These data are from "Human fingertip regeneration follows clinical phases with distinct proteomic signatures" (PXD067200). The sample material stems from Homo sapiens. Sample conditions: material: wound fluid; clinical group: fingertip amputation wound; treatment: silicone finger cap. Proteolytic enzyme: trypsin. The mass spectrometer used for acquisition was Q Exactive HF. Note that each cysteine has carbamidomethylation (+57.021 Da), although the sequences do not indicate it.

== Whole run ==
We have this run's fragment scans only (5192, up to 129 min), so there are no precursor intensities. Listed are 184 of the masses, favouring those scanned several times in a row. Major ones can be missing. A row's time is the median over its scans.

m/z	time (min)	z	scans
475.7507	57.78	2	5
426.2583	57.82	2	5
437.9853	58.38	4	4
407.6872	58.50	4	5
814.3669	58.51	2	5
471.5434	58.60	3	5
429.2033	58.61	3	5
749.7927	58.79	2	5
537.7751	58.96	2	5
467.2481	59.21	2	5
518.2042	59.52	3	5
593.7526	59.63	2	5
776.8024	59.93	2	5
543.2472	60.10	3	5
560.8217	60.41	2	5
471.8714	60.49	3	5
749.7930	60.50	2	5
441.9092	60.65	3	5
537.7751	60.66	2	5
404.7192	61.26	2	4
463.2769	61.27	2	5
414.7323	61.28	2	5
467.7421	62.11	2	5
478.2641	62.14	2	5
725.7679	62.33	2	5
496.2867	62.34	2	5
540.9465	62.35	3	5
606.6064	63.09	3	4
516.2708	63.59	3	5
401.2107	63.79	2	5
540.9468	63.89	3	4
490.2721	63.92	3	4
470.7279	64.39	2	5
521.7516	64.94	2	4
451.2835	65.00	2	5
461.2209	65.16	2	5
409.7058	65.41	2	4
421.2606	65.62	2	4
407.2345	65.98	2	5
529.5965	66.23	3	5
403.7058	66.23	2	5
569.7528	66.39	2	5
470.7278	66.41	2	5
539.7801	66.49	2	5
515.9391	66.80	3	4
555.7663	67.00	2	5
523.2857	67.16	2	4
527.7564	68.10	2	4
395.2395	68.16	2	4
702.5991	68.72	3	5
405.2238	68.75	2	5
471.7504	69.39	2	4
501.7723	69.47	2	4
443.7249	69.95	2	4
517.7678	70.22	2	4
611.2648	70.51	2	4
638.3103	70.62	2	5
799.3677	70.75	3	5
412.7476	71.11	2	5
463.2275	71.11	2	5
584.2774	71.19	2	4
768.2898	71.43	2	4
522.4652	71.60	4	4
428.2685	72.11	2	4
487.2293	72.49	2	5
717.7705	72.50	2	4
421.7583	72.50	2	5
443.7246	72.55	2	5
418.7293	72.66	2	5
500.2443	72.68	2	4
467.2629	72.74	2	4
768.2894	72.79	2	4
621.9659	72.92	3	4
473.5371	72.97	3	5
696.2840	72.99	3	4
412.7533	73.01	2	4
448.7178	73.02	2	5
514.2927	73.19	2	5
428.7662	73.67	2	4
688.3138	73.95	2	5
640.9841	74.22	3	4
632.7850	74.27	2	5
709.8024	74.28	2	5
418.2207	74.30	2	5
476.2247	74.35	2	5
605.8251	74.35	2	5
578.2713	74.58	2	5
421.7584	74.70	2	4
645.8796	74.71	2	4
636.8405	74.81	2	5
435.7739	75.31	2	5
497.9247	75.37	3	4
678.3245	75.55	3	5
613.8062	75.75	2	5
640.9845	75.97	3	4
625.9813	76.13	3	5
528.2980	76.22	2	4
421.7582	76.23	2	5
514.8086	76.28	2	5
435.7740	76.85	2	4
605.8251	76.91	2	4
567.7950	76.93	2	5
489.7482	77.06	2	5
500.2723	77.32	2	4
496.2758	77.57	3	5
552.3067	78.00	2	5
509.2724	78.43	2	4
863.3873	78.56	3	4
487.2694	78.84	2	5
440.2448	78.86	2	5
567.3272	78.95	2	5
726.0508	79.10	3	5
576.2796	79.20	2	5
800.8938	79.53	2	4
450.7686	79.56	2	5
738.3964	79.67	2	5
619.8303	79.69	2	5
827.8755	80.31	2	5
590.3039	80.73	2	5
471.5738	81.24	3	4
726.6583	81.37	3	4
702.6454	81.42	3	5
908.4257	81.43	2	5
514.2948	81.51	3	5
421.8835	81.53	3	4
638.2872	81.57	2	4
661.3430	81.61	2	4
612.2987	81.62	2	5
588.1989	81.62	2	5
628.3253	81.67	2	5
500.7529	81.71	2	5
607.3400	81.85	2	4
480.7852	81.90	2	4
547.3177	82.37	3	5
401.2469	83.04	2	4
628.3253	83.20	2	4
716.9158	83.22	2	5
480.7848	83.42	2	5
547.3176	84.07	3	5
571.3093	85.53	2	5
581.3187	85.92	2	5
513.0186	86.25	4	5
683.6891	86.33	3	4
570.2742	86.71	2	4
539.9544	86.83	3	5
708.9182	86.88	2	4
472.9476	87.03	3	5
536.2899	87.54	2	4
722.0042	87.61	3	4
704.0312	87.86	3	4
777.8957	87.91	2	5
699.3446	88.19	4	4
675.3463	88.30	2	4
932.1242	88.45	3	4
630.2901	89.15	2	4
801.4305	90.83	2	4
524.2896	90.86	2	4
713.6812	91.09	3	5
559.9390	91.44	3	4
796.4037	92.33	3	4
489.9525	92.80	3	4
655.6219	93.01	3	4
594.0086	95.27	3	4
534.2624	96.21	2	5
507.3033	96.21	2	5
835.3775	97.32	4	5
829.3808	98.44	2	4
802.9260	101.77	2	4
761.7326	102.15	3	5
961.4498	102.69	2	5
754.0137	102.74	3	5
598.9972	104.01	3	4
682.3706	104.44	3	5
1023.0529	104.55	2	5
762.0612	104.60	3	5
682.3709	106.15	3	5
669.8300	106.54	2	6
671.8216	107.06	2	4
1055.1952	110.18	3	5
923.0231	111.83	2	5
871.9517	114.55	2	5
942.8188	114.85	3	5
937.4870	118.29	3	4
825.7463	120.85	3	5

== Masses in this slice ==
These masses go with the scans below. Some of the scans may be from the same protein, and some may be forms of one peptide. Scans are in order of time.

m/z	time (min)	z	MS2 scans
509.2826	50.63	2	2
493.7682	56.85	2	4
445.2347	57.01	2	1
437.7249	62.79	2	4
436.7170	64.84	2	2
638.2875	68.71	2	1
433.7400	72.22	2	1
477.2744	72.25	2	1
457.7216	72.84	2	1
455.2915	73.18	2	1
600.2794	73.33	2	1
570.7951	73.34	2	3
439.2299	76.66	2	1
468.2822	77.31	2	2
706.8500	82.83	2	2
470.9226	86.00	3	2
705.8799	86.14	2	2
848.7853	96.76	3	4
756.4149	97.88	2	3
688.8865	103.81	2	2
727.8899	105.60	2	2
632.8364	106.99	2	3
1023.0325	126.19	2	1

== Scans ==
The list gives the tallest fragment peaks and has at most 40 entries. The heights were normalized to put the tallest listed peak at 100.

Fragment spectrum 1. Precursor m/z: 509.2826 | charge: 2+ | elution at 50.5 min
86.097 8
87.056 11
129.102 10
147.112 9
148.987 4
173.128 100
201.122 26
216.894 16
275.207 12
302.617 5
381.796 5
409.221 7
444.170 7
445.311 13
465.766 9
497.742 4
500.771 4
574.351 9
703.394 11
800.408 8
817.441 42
Sequence: SLNEEAVKK
Estimated confidence: almost certain
Protein: Alpha-2-macroglobulin (A2M, P01023)
Peak labels:
- imm L/I, 86.097
- imm N, 87.056
- y1-H2O+, 129.102
- y1+, 147.112
- a2+, 173.128
- b2+, 201.122
- y2+, 275.207
- y7++, 409.221
- internal NEEA, 444.170
- y4+, 445.311
- y8++, 465.766
- p-NH3++, 500.771
- y5+, 574.351
- y6+, 703.394
- y7-NH3+, 800.408
- y7+, 817.441

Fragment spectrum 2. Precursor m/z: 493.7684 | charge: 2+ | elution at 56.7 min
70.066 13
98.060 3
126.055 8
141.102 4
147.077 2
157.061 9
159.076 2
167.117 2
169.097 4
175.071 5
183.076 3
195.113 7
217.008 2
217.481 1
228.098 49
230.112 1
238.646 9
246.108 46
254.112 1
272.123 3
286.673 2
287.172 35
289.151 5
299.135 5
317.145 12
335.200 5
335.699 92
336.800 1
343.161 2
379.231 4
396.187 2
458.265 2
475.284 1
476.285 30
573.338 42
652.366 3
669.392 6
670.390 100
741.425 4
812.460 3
Sequence: none found

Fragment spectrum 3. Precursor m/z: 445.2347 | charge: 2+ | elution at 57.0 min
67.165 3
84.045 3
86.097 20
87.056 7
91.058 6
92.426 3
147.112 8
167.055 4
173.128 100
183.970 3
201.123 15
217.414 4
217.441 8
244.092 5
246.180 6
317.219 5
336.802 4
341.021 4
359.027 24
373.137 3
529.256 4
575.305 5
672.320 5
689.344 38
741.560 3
Compared with scan 1, this peptide measures about 128.10 Da lighter. Shared peaks include that scan's b2+ and y1+. Moved by the same mass: that scan's y4+ to 317.219 (y3+ here), y6+ to 575.305 (y5+ here), y7+ to 689.344 (y6+ here).
Sequence: SLNEEAVK
Estimated confidence: almost certain
Protein: Alpha-2-macroglobulin (A2M, P01023)
Peak labels:
- imm E-H2O, 84.045
- imm L/I, 86.097
- imm N, 87.056
- y1+, 147.112
- a2+, 173.128
- b2+, 201.123
- internal NE, 244.092
- y2+, 246.180
- y3+, 317.219
- internal NEE, 373.137
- y5+, 575.305
- y6-NH3+, 672.320
- y6+, 689.344

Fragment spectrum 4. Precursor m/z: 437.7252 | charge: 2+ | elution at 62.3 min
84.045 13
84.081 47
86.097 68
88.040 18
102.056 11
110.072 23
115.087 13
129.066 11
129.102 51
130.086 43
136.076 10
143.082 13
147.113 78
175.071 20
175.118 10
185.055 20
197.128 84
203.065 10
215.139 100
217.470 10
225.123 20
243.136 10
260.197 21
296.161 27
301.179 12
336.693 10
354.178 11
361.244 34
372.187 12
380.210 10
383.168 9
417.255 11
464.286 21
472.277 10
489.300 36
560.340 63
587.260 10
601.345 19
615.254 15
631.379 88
Sequence: DSAHGFLK
Estimated confidence: almost certain
Protein: Serotransferrin (TF, P02787)
Peak labels:
- imm K-NH3, 84.081
- imm L/I, 86.097
- a1+, 88.040
- imm H, 110.072
- y1-H2O+, 129.102
- y1-NH3+, 130.086
- y1+, 147.113
- a2+, 175.071
- b2-H2O+, 185.055
- b2+, 203.065
- y2+, 260.197
- y5++, 301.179
- y6++, 336.693
- y7++, 380.210
- y4+, 464.286
- a6+, 587.260
- y5+, 601.345
- b6+, 615.254

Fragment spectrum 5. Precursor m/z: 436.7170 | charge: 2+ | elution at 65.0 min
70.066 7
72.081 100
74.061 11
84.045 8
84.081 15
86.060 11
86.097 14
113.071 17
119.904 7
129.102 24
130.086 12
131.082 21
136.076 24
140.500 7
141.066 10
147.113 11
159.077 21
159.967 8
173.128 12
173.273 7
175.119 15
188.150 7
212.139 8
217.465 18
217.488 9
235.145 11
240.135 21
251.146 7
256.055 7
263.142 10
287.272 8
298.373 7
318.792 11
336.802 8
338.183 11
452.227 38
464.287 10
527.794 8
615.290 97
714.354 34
Sequence: GTVYNYR
Estimated confidence: almost certain
Protein: Complement C5 (C5, P01031)
Peak labels:
- imm V, 72.081
- imm T, 74.061
- a2+, 131.082
- imm Y, 136.076
- b2-H2O+, 141.066
- b2+, 159.077
- y1+, 175.119
- b3-H2O+, 240.135
- y2+, 338.183
- y3+, 452.227
- y4+, 615.290
- y5+, 714.354

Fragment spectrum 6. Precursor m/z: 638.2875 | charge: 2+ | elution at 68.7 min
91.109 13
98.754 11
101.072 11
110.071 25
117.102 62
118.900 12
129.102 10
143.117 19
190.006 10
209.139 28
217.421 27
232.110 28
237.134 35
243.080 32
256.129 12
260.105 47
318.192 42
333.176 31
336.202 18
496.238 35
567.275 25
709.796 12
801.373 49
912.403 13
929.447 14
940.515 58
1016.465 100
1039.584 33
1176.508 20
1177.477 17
Sequence: VCSQYAAYGEK
Estimated confidence: almost certain
Protein: Vitamin D-binding protein (GC, P02774)
Peak labels:
- imm Q, 101.072
- y1-H2O+, 129.102
- a2+, 232.110
- b2+, 260.105
- y3+, 333.176
- y4+, 496.238
- y5+, 567.275
- y7+, 801.373
- y8-NH3+, 912.403
- y9+, 1016.465

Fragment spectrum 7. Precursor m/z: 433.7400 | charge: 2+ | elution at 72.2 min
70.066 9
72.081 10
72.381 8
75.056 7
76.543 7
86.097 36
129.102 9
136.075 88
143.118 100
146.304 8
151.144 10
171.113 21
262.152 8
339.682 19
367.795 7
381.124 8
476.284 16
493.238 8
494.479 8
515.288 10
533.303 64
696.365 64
Sequence: GIYGTISR
Estimated confidence: almost certain
Protein: Complement C5 (C5, P01031)
Peak labels:
- imm L/I, 86.097
- imm Y, 136.075
- a2+, 143.118
- b2+, 171.113
- y2+, 262.152
- y6-H2O++, 339.682
- y4+, 476.284
- y5-H2O+, 515.288
- y5+, 533.303
- y6+, 696.365

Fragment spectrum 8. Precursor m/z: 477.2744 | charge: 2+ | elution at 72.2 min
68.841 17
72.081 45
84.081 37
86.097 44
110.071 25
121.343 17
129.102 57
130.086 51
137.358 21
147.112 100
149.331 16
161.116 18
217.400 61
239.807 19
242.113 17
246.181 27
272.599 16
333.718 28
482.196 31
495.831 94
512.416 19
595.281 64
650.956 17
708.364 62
Sequence: [Formyl]-TGTHGLLVK
Estimated confidence: about even
Competing matches: TGT[Formyl]HGLLVK (less likely); T[Formyl]GTHGLLVK (less likely)
Protein: Alpha-2-macroglobulin (A2M, P01023)
Peak labels (first sequence):
- imm V, 72.081
- imm K-NH3, 84.081
- imm L/I, 86.097
- imm H, 110.071
- y1-H2O+, 129.102
- y1-NH3+, 130.086
- y1+, 147.112
- y2+, 246.181
- y6++, 333.718
- b5+, 482.196
- b6+, 595.281
- b7+, 708.364

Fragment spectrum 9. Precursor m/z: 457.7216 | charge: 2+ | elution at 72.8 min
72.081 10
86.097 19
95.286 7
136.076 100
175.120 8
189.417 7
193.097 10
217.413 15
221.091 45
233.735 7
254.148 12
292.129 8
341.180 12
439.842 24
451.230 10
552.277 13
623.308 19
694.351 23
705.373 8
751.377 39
Sequence: YGAATFT[Formyl]R
Estimated confidence: more likely than not
Competing matches: YGAAT[Formyl]FTR (less likely)
Protein: Alpha-2-macroglobulin (A2M, P01023) (or a close relative)
Peak labels (first sequence):
- imm Y, 136.076
- y1+, 175.120
- a2+, 193.097
- b2+, 221.091
- b3+, 292.129
- y3+, 451.230
- y4+, 552.277
- y5+, 623.308
- y6+, 694.351
- y7+, 751.377

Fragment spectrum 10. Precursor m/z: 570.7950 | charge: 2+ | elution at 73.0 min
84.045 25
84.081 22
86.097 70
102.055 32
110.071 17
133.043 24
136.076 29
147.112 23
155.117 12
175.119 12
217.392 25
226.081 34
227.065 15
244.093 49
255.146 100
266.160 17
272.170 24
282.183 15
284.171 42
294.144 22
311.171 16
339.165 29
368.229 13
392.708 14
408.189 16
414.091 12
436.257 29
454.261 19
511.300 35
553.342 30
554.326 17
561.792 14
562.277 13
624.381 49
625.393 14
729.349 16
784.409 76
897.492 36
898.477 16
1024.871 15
Sequence: ENLCLNLHK
Estimated confidence: almost certain
Protein: Apolipoprotein B-100 (APOB, P04114)
Peak labels:
- imm E-H2O, 84.045
- imm K-NH3, 84.081
- imm L/I, 86.097
- a1+, 102.055
- imm H, 110.071
- imm C(cam), 133.043
- y1+, 147.112
- b2-H2O+, 226.081
- b2-NH3+, 227.065
- b2+, 244.093
- y2-H2O+, 266.160
- y2+, 284.171
- b3-H2O+, 339.165
- y6++, 392.708
- y4+, 511.300
- p-H2O++, 561.792
- p-NH3++, 562.277
- y5+, 624.381
- y6+, 784.409
- y7+, 897.492

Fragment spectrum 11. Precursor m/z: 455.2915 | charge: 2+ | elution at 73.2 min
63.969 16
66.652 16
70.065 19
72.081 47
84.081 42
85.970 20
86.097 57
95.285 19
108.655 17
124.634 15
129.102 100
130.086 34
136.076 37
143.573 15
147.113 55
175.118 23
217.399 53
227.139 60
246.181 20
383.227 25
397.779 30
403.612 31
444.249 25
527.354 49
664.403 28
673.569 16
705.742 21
Sequence: unknown

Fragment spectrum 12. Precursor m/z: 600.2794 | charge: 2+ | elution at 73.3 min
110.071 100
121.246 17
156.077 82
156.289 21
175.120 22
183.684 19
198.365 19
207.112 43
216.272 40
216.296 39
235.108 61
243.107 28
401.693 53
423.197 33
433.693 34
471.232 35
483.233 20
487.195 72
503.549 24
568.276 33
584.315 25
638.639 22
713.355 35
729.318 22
Sequence: SFVHLEPM[Oxidation]SH
Estimated confidence: highly likely
Competing matches: SFVHLEP[Oxidation]MSH (less likely)
Protein: Alpha-2-macroglobulin (A2M, P01023)
Peak labels (first sequence):
- imm H, 110.071
- y1+, 156.077
- a2+, 207.112
- b2+, 235.108
- y2+, 243.107
- y7-CH4SO++, 401.693
- y4-CH4SO+, 423.197
- y7++, 433.693
- b4+, 471.232
- y8++, 483.233
- y4+, 487.195
- p-CH4SO++, 568.276
- b5+, 584.315
- b6+, 713.355
- y6+, 729.318

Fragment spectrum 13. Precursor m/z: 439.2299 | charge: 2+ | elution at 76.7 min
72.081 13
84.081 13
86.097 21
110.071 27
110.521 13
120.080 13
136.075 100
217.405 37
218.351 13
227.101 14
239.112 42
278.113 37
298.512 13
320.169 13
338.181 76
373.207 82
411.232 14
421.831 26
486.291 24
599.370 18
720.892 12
Sequence: unidentified

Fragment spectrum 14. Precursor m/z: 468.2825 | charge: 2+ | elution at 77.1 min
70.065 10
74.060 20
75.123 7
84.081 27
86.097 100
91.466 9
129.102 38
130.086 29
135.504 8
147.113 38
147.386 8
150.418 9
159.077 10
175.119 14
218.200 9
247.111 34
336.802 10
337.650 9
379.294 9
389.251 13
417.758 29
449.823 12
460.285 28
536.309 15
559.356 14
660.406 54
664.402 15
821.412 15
Sequence: TGLKEFLK
Estimated confidence: highly likely
Competing matches: KFIASIEK (less likely)
Protein: Apolipoprotein B-100 (APOB, P04114)
Peak labels (first sequence):
- a1+, 74.060
- imm K-NH3, 84.081
- imm L/I, 86.097
- y1-H2O+, 129.102
- y1-NH3+, 130.086
- y1+, 147.113
- b2+, 159.077
- y6++, 389.251
- y7++, 417.758
- y4+, 536.309
- y5+, 664.402

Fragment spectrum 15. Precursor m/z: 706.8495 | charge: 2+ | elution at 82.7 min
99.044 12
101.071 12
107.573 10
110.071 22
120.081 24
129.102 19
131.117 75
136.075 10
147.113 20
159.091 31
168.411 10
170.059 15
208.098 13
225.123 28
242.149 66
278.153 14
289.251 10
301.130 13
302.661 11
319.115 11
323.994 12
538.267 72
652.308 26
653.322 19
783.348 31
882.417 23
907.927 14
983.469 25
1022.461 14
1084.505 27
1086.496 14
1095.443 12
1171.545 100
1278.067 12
Sequence: LQSTTVMNPYMK
Estimated confidence: almost certain
Protein: Apolipoprotein B-100 (APOB, P04114)
Peak labels:
- imm Q, 101.071
- y1-H2O+, 129.102
- imm Y, 136.075
- y1+, 147.113
- b2-NH3+, 225.123
- b2+, 242.149
- y2+, 278.153
- y4+, 538.267
- y5+, 652.308
- y6+, 783.348
- y7+, 882.417
- y8+, 983.469
- y9+, 1084.505
- y10+, 1171.545

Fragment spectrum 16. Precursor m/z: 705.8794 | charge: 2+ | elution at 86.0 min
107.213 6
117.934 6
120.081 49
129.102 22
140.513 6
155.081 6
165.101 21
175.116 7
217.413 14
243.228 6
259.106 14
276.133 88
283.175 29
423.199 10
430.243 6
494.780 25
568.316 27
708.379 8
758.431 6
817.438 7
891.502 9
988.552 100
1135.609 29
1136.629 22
Sequence: FQFPGKPGIYTR
Estimated confidence: highly likely
Protein: Apolipoprotein B-100 (APOB, P04114)
Peak labels:
- imm F, 120.081
- internal PG, 155.081
- y1+, 175.116
- b2-NH3+, 259.106
- b2+, 276.133
- internal PGK, 283.175
- b3+, 423.199
- internal FPGK, 430.243
- y9++, 494.780
- y10++, 568.316
- y8+, 891.502
- y9+, 988.552

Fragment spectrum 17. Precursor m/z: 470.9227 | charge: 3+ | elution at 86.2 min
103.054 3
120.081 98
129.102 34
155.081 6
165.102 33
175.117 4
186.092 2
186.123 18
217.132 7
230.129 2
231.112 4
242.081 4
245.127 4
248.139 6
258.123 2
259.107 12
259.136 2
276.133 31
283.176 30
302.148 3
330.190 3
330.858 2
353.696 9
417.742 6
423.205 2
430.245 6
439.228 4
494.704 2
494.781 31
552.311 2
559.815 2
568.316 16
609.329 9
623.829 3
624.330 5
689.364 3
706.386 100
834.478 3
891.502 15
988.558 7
Same neutral mass as scan 16, in a different charge state and at about the same time. Recurring here: scan 16's b2+, b3+, y1+, y8+, y9+, y9++ and y10++.
Sequence: FQFPGKPGIYTR
Estimated confidence: almost certain
Protein: Apolipoprotein B-100 (APOB, P04114)
Peak labels:
- imm F, 120.081
- internal PG, 155.081
- y1+, 175.117
- internal GK, 186.123
- internal FP-CO, 217.132
- internal FP, 245.127
- a2+, 248.139
- b2-H2O+, 258.123
- b2-NH3+, 259.107
- y2-NH3+, 259.136
- b2+, 276.133
- internal PGK, 283.176
- internal FPG, 302.148
- y9+++, 330.190
- y6++, 353.696
- y7++, 417.742
- b3+, 423.205
- internal FPGK, 430.245
- y3+, 439.228
- y9++, 494.781
- y4+, 552.311
- y10++, 568.316
- y5+, 609.329
- y11-NH3++, 623.829
- y11-NH3++ M+1, 624.330
- y6-NH3+, 689.364
- y6+, 706.386
- y7+, 834.478
- y8+, 891.502
- y9+, 988.558

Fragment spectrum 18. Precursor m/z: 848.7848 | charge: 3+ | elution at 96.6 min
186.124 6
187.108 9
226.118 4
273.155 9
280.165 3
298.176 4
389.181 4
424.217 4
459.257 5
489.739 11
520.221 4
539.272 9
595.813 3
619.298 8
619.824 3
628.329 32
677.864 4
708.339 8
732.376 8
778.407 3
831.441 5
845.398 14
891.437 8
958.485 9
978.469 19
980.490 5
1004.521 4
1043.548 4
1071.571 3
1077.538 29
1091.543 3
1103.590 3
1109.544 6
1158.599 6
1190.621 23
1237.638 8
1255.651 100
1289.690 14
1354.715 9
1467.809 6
Sequence: GKVLHEEHVELLM[Oxidation]EEFAFLKK via the M+2 peak
Estimated confidence: about even
Protein: Biliverdin reductase A (BLVRA, P53004), if the peptide is right
Peak labels:
- b2+, 186.124
- y16++, 1004.521
- b10+, 1158.599

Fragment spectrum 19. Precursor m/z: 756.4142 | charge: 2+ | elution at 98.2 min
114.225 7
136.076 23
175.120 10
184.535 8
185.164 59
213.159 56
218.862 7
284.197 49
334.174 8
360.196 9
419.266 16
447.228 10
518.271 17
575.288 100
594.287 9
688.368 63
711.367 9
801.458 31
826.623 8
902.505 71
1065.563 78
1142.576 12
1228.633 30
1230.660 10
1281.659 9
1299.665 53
Sequence: LVAYYTLIGASGQR
Estimated confidence: almost certain
Protein: Complement C3 (C3, P01024)
Peak labels:
- imm Y, 136.076
- y1+, 175.120
- a2+, 185.164
- b2+, 213.159
- b3+, 284.197
- internal VAY, 334.174
- y3+, 360.196
- y4+, 447.228
- y5+, 518.271
- y6+, 575.288
- y7+, 688.368
- b6+, 711.367
- y8+, 801.458
- y9+, 902.505
- y10+, 1065.563
- y11+, 1228.633
- y12-H2O+, 1281.659
- y12+, 1299.665

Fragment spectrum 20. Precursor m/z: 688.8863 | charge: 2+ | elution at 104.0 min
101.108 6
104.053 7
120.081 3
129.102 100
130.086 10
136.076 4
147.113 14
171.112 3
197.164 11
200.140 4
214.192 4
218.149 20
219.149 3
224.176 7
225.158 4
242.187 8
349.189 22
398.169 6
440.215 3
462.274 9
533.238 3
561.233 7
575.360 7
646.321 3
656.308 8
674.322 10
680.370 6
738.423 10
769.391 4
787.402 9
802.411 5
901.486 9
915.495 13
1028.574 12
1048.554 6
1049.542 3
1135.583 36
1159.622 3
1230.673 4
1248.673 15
Sequence: KLSFYYLIMAK
Estimated confidence: almost certain
Protein: Alpha-2-macroglobulin (A2M, P01023)
Peak labels:
- a1+, 101.108
- imm M, 104.053
- imm F, 120.081
- y1-H2O+, 129.102
- y1-NH3+, 130.086
- imm Y, 136.076
- y1+, 147.113
- y2-H2O+, 200.140
- a2+, 214.192
- y2+, 218.149
- b2-H2O+, 224.176
- b2-NH3+, 225.158
- b2+, 242.187
- y3+, 349.189
- internal SFY, 398.169
- internal YYL, 440.215
- y4+, 462.274
- internal SFYY, 561.233
- y5+, 575.360
- p-NH3++, 680.370
- y6+, 738.423
- b6+, 802.411
- y7+, 901.486
- b7+, 915.495
- b8+, 1028.574
- y8+, 1048.554
- y9+, 1135.583
- b9+, 1159.622
- b10+, 1230.673
- y10+, 1248.673

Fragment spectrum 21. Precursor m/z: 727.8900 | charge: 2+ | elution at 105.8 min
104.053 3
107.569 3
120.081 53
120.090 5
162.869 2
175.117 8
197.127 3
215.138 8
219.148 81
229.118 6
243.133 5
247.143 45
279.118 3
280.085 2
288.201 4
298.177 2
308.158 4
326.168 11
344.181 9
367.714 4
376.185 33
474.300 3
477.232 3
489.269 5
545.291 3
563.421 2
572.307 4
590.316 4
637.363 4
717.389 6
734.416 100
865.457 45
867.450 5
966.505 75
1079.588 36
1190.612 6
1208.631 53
Sequence: FVELTMPYSVIR
Estimated confidence: almost certain
Protein: Alpha-2-macroglobulin (A2M, P01023) (or a close relative)
Peak labels:
- imm M, 104.053
- imm F, 120.081
- y1+, 175.117
- internal LT-H2O, 197.127
- internal LT, 215.138
- a2+, 219.148
- internal VE, 229.118
- internal EL, 243.133
- b2+, 247.143
- y2+, 288.201
- internal ELT-H2O, 326.168
- internal ELT, 344.181
- y6++, 367.714
- b3+, 376.185
- y4+, 474.300
- b4+, 489.269
- b5-H2O+, 572.307
- b5+, 590.316
- y5+, 637.363
- y6-NH3+, 717.389
- y6+, 734.416
- y7+, 865.457
- y8+, 966.505
- y9+, 1079.588
- y10-H2O+, 1190.612
- y10+, 1208.631

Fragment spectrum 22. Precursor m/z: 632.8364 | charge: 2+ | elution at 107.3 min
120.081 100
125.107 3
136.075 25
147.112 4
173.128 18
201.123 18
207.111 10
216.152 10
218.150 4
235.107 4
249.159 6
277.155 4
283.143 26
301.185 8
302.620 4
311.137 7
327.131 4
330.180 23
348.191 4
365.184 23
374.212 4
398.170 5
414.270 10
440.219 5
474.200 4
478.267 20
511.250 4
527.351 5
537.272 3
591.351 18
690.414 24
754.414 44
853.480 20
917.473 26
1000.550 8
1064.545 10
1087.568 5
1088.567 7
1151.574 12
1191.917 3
Sequence: LSFYYLIM[Oxidation]AK
Estimated confidence: almost certain
Protein: Alpha-2-macroglobulin (A2M, P01023)
Peak labels:
- imm F, 120.081
- imm Y, 136.075
- y1+, 147.112
- a2+, 173.128
- b2+, 201.123
- internal SF-CO, 207.111
- y2+, 218.150
- internal SF, 235.107
- internal YL-CO, 249.159
- internal YL, 277.155
- internal FY-CO, 283.143
- y3-CH4SO+, 301.185
- internal FY, 311.137
- internal YY, 327.131
- b3-H2O+, 330.180
- b3+, 348.191
- y3+, 365.184
- internal LIM[Oxidation], 374.212
- internal SFY, 398.170
- y4-CH4SO+, 414.270
- internal YYL, 440.219
- internal FYY, 474.200
- y4+, 478.267
- b4+, 511.250
- y5-CH4SO+, 527.351
- internal YLIM[Oxidation], 537.272
- y5+, 591.351
- y6-CH4SO+, 690.414
- y6+, 754.414
- y7-CH4SO+, 853.480
- y7+, 917.473
- y8-CH4SO+, 1000.550
- y8+, 1064.545
- y9+, 1151.574

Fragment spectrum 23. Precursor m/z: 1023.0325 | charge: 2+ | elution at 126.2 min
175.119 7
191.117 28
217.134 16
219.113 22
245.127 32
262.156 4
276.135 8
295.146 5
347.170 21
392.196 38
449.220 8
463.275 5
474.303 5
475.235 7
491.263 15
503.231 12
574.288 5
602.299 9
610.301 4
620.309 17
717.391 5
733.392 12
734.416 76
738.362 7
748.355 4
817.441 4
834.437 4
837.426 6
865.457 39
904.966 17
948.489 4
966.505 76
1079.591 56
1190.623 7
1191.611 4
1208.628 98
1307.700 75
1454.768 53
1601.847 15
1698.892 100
Compared with scan 21, this peptide measures about 590.29 Da heavier. Recurring here: scan 21's y1+, y4+, y6+, y7+, y8+, y9+ and y10+. Moved by the same mass: scan 21's b2+ to 837.426 (b7+ here).
Sequence: AFQPFFVELTMPYSVIR
Estimated confidence: almost certain
Protein: Alpha-2-macroglobulin (A2M, P01023) (or a close relative)
Peak labels:
- y1+, 175.119
- a2+, 191.117
- internal PF-CO, 217.134
- b2+, 219.113
- internal PF, 245.127
- internal FQ, 276.135
- internal FF, 295.146
- b3+, 347.170
- internal PFF, 392.196
- y4+, 474.303
- internal PFFV, 491.263
- internal PFFVE, 620.309
- y6-NH3+, 717.391
- internal PFFVEL, 733.392
- y6+, 734.416
- b6+, 738.362
- b7+, 837.426
- y7+, 865.457
- y15-H2O++, 904.966
- y8-H2O+, 948.489
- y8+, 966.505
- y9+, 1079.591
- y10-H2O+, 1190.623
- y10-NH3+, 1191.611
- y10+, 1208.628
- y11+, 1307.700
- y12+, 1454.768
- y13+, 1601.847
- y14+, 1698.892

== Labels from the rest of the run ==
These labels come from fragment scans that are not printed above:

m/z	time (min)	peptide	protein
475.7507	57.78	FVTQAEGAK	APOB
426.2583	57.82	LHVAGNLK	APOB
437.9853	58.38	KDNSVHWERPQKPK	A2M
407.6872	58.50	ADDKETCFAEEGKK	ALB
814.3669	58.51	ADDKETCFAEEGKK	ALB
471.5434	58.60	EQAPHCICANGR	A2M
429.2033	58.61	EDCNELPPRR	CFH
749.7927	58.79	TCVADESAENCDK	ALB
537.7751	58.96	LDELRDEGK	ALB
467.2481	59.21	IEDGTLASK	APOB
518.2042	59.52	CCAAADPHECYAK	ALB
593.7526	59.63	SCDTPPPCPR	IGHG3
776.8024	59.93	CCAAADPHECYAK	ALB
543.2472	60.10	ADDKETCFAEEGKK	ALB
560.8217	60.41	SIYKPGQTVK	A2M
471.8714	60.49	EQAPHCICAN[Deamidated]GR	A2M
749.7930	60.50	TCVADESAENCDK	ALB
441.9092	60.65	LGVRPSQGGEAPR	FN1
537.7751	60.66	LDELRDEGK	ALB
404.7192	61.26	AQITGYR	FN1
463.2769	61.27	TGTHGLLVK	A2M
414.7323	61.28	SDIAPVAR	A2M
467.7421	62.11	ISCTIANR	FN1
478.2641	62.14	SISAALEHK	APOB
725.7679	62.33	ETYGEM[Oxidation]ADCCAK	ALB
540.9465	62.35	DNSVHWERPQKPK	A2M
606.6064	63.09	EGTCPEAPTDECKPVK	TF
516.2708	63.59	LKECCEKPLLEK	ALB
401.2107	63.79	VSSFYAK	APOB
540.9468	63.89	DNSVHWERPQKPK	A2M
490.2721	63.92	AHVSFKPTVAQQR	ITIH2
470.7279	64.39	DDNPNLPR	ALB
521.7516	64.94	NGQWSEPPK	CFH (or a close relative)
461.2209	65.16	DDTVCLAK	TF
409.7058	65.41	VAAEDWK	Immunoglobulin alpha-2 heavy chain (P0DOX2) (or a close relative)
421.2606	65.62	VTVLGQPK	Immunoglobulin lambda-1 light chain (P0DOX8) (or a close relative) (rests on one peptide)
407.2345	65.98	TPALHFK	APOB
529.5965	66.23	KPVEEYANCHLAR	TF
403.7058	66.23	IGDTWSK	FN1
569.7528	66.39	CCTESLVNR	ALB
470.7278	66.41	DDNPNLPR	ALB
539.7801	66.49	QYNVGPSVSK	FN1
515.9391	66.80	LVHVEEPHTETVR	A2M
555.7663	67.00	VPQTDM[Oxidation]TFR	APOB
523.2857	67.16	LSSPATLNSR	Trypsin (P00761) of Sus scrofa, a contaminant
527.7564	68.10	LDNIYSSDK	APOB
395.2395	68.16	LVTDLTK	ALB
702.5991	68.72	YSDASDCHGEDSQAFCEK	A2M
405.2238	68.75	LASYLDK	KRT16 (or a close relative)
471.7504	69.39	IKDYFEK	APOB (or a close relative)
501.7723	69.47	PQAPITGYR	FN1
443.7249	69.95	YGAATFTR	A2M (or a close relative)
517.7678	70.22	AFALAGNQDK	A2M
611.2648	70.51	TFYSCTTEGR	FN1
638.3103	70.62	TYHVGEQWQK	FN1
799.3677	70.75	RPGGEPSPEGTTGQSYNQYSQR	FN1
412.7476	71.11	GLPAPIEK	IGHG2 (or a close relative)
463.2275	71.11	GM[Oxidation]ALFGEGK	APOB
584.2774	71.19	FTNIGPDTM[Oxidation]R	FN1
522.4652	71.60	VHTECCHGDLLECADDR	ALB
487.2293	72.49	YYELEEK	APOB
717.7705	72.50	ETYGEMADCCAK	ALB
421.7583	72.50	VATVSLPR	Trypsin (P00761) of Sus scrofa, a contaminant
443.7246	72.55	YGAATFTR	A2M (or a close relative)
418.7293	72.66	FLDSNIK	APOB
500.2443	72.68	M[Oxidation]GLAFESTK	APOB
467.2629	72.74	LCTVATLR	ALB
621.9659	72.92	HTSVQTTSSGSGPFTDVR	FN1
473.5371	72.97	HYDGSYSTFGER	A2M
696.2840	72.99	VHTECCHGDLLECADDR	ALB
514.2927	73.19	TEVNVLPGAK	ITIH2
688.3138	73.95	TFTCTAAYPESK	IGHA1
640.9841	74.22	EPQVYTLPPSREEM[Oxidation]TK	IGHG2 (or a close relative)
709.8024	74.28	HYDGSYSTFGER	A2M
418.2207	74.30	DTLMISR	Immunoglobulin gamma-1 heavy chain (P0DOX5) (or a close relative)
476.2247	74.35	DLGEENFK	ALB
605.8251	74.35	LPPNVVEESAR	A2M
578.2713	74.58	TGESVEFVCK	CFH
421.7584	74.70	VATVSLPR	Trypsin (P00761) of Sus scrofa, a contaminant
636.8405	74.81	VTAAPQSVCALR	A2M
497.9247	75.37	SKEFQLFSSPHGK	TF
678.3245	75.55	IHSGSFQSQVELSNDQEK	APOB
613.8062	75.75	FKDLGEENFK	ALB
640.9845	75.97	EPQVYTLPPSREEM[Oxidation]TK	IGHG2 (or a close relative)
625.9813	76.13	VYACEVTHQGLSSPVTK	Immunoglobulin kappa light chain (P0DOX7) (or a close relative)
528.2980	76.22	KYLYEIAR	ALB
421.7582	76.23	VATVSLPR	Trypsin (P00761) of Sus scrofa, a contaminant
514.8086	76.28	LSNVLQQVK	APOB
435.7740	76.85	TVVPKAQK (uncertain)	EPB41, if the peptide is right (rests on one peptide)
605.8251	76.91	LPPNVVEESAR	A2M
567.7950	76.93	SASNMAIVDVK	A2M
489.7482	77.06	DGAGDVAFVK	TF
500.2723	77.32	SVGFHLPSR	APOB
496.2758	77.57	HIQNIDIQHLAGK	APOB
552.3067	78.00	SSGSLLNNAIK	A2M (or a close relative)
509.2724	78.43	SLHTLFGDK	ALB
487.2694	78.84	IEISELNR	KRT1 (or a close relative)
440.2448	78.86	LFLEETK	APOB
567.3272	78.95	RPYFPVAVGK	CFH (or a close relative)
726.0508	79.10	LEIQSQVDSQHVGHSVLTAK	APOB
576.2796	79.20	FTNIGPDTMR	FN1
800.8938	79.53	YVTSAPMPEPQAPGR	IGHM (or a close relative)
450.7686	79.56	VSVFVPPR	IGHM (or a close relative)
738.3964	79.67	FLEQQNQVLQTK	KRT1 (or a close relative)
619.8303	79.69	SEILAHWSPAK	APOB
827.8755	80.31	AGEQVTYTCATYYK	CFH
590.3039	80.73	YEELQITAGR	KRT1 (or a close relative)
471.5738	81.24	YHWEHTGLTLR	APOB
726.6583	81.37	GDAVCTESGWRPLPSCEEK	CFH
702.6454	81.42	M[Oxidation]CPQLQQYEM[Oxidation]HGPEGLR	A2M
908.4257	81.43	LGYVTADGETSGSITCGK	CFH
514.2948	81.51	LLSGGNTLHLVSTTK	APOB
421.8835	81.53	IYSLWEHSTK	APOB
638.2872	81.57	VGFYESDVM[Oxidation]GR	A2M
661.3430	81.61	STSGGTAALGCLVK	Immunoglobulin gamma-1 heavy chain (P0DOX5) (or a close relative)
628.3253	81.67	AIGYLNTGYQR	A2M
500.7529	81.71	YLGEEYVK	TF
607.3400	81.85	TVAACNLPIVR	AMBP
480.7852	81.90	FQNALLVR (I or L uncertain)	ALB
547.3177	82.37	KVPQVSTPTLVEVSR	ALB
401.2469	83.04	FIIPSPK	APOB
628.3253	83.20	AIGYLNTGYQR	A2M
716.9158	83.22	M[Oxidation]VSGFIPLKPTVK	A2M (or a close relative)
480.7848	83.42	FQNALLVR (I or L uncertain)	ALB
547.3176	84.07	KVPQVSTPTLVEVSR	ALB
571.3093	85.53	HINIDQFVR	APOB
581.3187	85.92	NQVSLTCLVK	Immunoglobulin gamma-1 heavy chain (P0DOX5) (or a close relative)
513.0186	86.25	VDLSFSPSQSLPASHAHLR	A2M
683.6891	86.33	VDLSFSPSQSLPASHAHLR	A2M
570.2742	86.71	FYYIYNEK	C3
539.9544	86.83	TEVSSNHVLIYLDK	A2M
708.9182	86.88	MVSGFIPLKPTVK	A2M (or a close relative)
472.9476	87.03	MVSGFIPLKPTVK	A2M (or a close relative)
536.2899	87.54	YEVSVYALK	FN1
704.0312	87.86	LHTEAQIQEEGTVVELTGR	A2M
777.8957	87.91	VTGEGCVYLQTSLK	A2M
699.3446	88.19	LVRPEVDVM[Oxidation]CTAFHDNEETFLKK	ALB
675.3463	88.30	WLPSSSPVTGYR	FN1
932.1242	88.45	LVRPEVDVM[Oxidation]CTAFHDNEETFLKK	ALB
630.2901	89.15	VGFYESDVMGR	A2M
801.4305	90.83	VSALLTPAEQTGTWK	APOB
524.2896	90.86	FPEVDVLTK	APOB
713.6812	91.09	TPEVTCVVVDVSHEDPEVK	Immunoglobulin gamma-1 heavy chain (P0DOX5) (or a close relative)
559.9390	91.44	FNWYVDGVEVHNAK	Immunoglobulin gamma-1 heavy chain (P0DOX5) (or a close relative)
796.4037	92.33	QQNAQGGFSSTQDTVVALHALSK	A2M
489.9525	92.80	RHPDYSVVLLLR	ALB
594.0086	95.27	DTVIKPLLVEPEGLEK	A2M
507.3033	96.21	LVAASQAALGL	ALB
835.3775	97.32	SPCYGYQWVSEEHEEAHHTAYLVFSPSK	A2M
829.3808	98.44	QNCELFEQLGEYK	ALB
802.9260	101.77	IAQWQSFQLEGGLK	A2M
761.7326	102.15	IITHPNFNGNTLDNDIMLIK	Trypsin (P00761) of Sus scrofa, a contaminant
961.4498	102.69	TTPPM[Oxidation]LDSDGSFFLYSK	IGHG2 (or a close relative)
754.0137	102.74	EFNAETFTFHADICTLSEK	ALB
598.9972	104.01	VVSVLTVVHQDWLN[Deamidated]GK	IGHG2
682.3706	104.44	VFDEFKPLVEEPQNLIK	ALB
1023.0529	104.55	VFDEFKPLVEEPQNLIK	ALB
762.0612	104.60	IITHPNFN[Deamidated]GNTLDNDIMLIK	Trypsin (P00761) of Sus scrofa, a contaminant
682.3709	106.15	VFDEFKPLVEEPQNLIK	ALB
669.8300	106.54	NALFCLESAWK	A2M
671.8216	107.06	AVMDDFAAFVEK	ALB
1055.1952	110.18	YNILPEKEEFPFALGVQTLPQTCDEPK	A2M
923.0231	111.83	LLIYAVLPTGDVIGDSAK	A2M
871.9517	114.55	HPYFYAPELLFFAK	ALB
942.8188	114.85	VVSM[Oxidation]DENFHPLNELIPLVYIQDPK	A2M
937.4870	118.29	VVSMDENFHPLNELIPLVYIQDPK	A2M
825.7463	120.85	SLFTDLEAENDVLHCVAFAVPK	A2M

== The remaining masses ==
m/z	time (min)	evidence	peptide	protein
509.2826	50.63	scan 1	SLNEEAVKK	A2M
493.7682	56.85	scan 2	no label	-
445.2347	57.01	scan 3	SLNEEAVK	A2M
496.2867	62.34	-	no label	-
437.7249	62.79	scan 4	DSAHGFLK	TF
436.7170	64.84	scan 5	GTVYNYR	C5
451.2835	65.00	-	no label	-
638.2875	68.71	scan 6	VCSQYAAYGEK	GC
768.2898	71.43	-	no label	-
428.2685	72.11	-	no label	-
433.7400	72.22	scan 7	GIYGTISR	C5
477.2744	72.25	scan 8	[Formyl]-TGTHGLLVK (site uncertain)	A2M
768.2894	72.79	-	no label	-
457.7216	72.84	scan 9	YGAATFT[Formyl]R (site uncertain)	A2M (or a close relative)
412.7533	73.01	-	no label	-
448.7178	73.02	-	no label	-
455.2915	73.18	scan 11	no label	-
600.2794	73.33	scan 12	SFVHLEPM[Oxidation]SH (site uncertain)	A2M
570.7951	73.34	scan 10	ENLCLNLHK	APOB
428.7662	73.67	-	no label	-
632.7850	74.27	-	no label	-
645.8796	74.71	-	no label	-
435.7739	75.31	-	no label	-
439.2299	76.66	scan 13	no label	-
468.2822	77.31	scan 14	TGLKEFLK	APOB
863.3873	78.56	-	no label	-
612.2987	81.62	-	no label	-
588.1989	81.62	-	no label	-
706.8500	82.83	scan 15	LQSTTVMNPYMK	APOB
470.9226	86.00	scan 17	FQFPGKPGIYTR	APOB
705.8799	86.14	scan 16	FQFPGKPGIYTR	APOB
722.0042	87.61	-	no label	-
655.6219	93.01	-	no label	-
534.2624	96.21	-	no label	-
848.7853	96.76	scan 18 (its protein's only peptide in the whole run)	GKVLHEEHVELLM[Oxidation]EEFAFLKK via the M+2 peak (uncertain)	BLVRA, if the peptide is right (rests on one peptide)
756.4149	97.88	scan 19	LVAYYTLIGASGQR	C3
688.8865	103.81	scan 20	KLSFYYLIMAK	A2M
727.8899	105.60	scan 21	FVELTMPYSVIR	A2M (or a close relative)
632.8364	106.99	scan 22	LSFYYLIM[Oxidation]AK	A2M
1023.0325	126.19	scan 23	AFQPFFVELTMPYSVIR	A2M (or a close relative)

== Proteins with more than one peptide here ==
- Scans 1, 3, 8, 9, 12, 20, 21, 22 and 23: 9 peptides of Alpha-2-macroglobulin (A2M, P01023). These scans cover residues 457-466, 492-502, 508-516, 788-804, 1169-1177 and 1264-1271 of its 1474 residues. 3 of the peptides could also come from a close relative.
- Scans 5 and 7: 2 peptides of Complement C5 (C5, P01031). These scans cover residues 843-849 and 948-955 of its 1676 residues.
- Scans 10, 14, 15, 16 and 17: 4 peptides of Apolipoprotein B-100 (APOB, P04114). These scans cover residues 3156-3163, 4202-4213, 4350-4358 and 4542-4553 of its 4563 residues.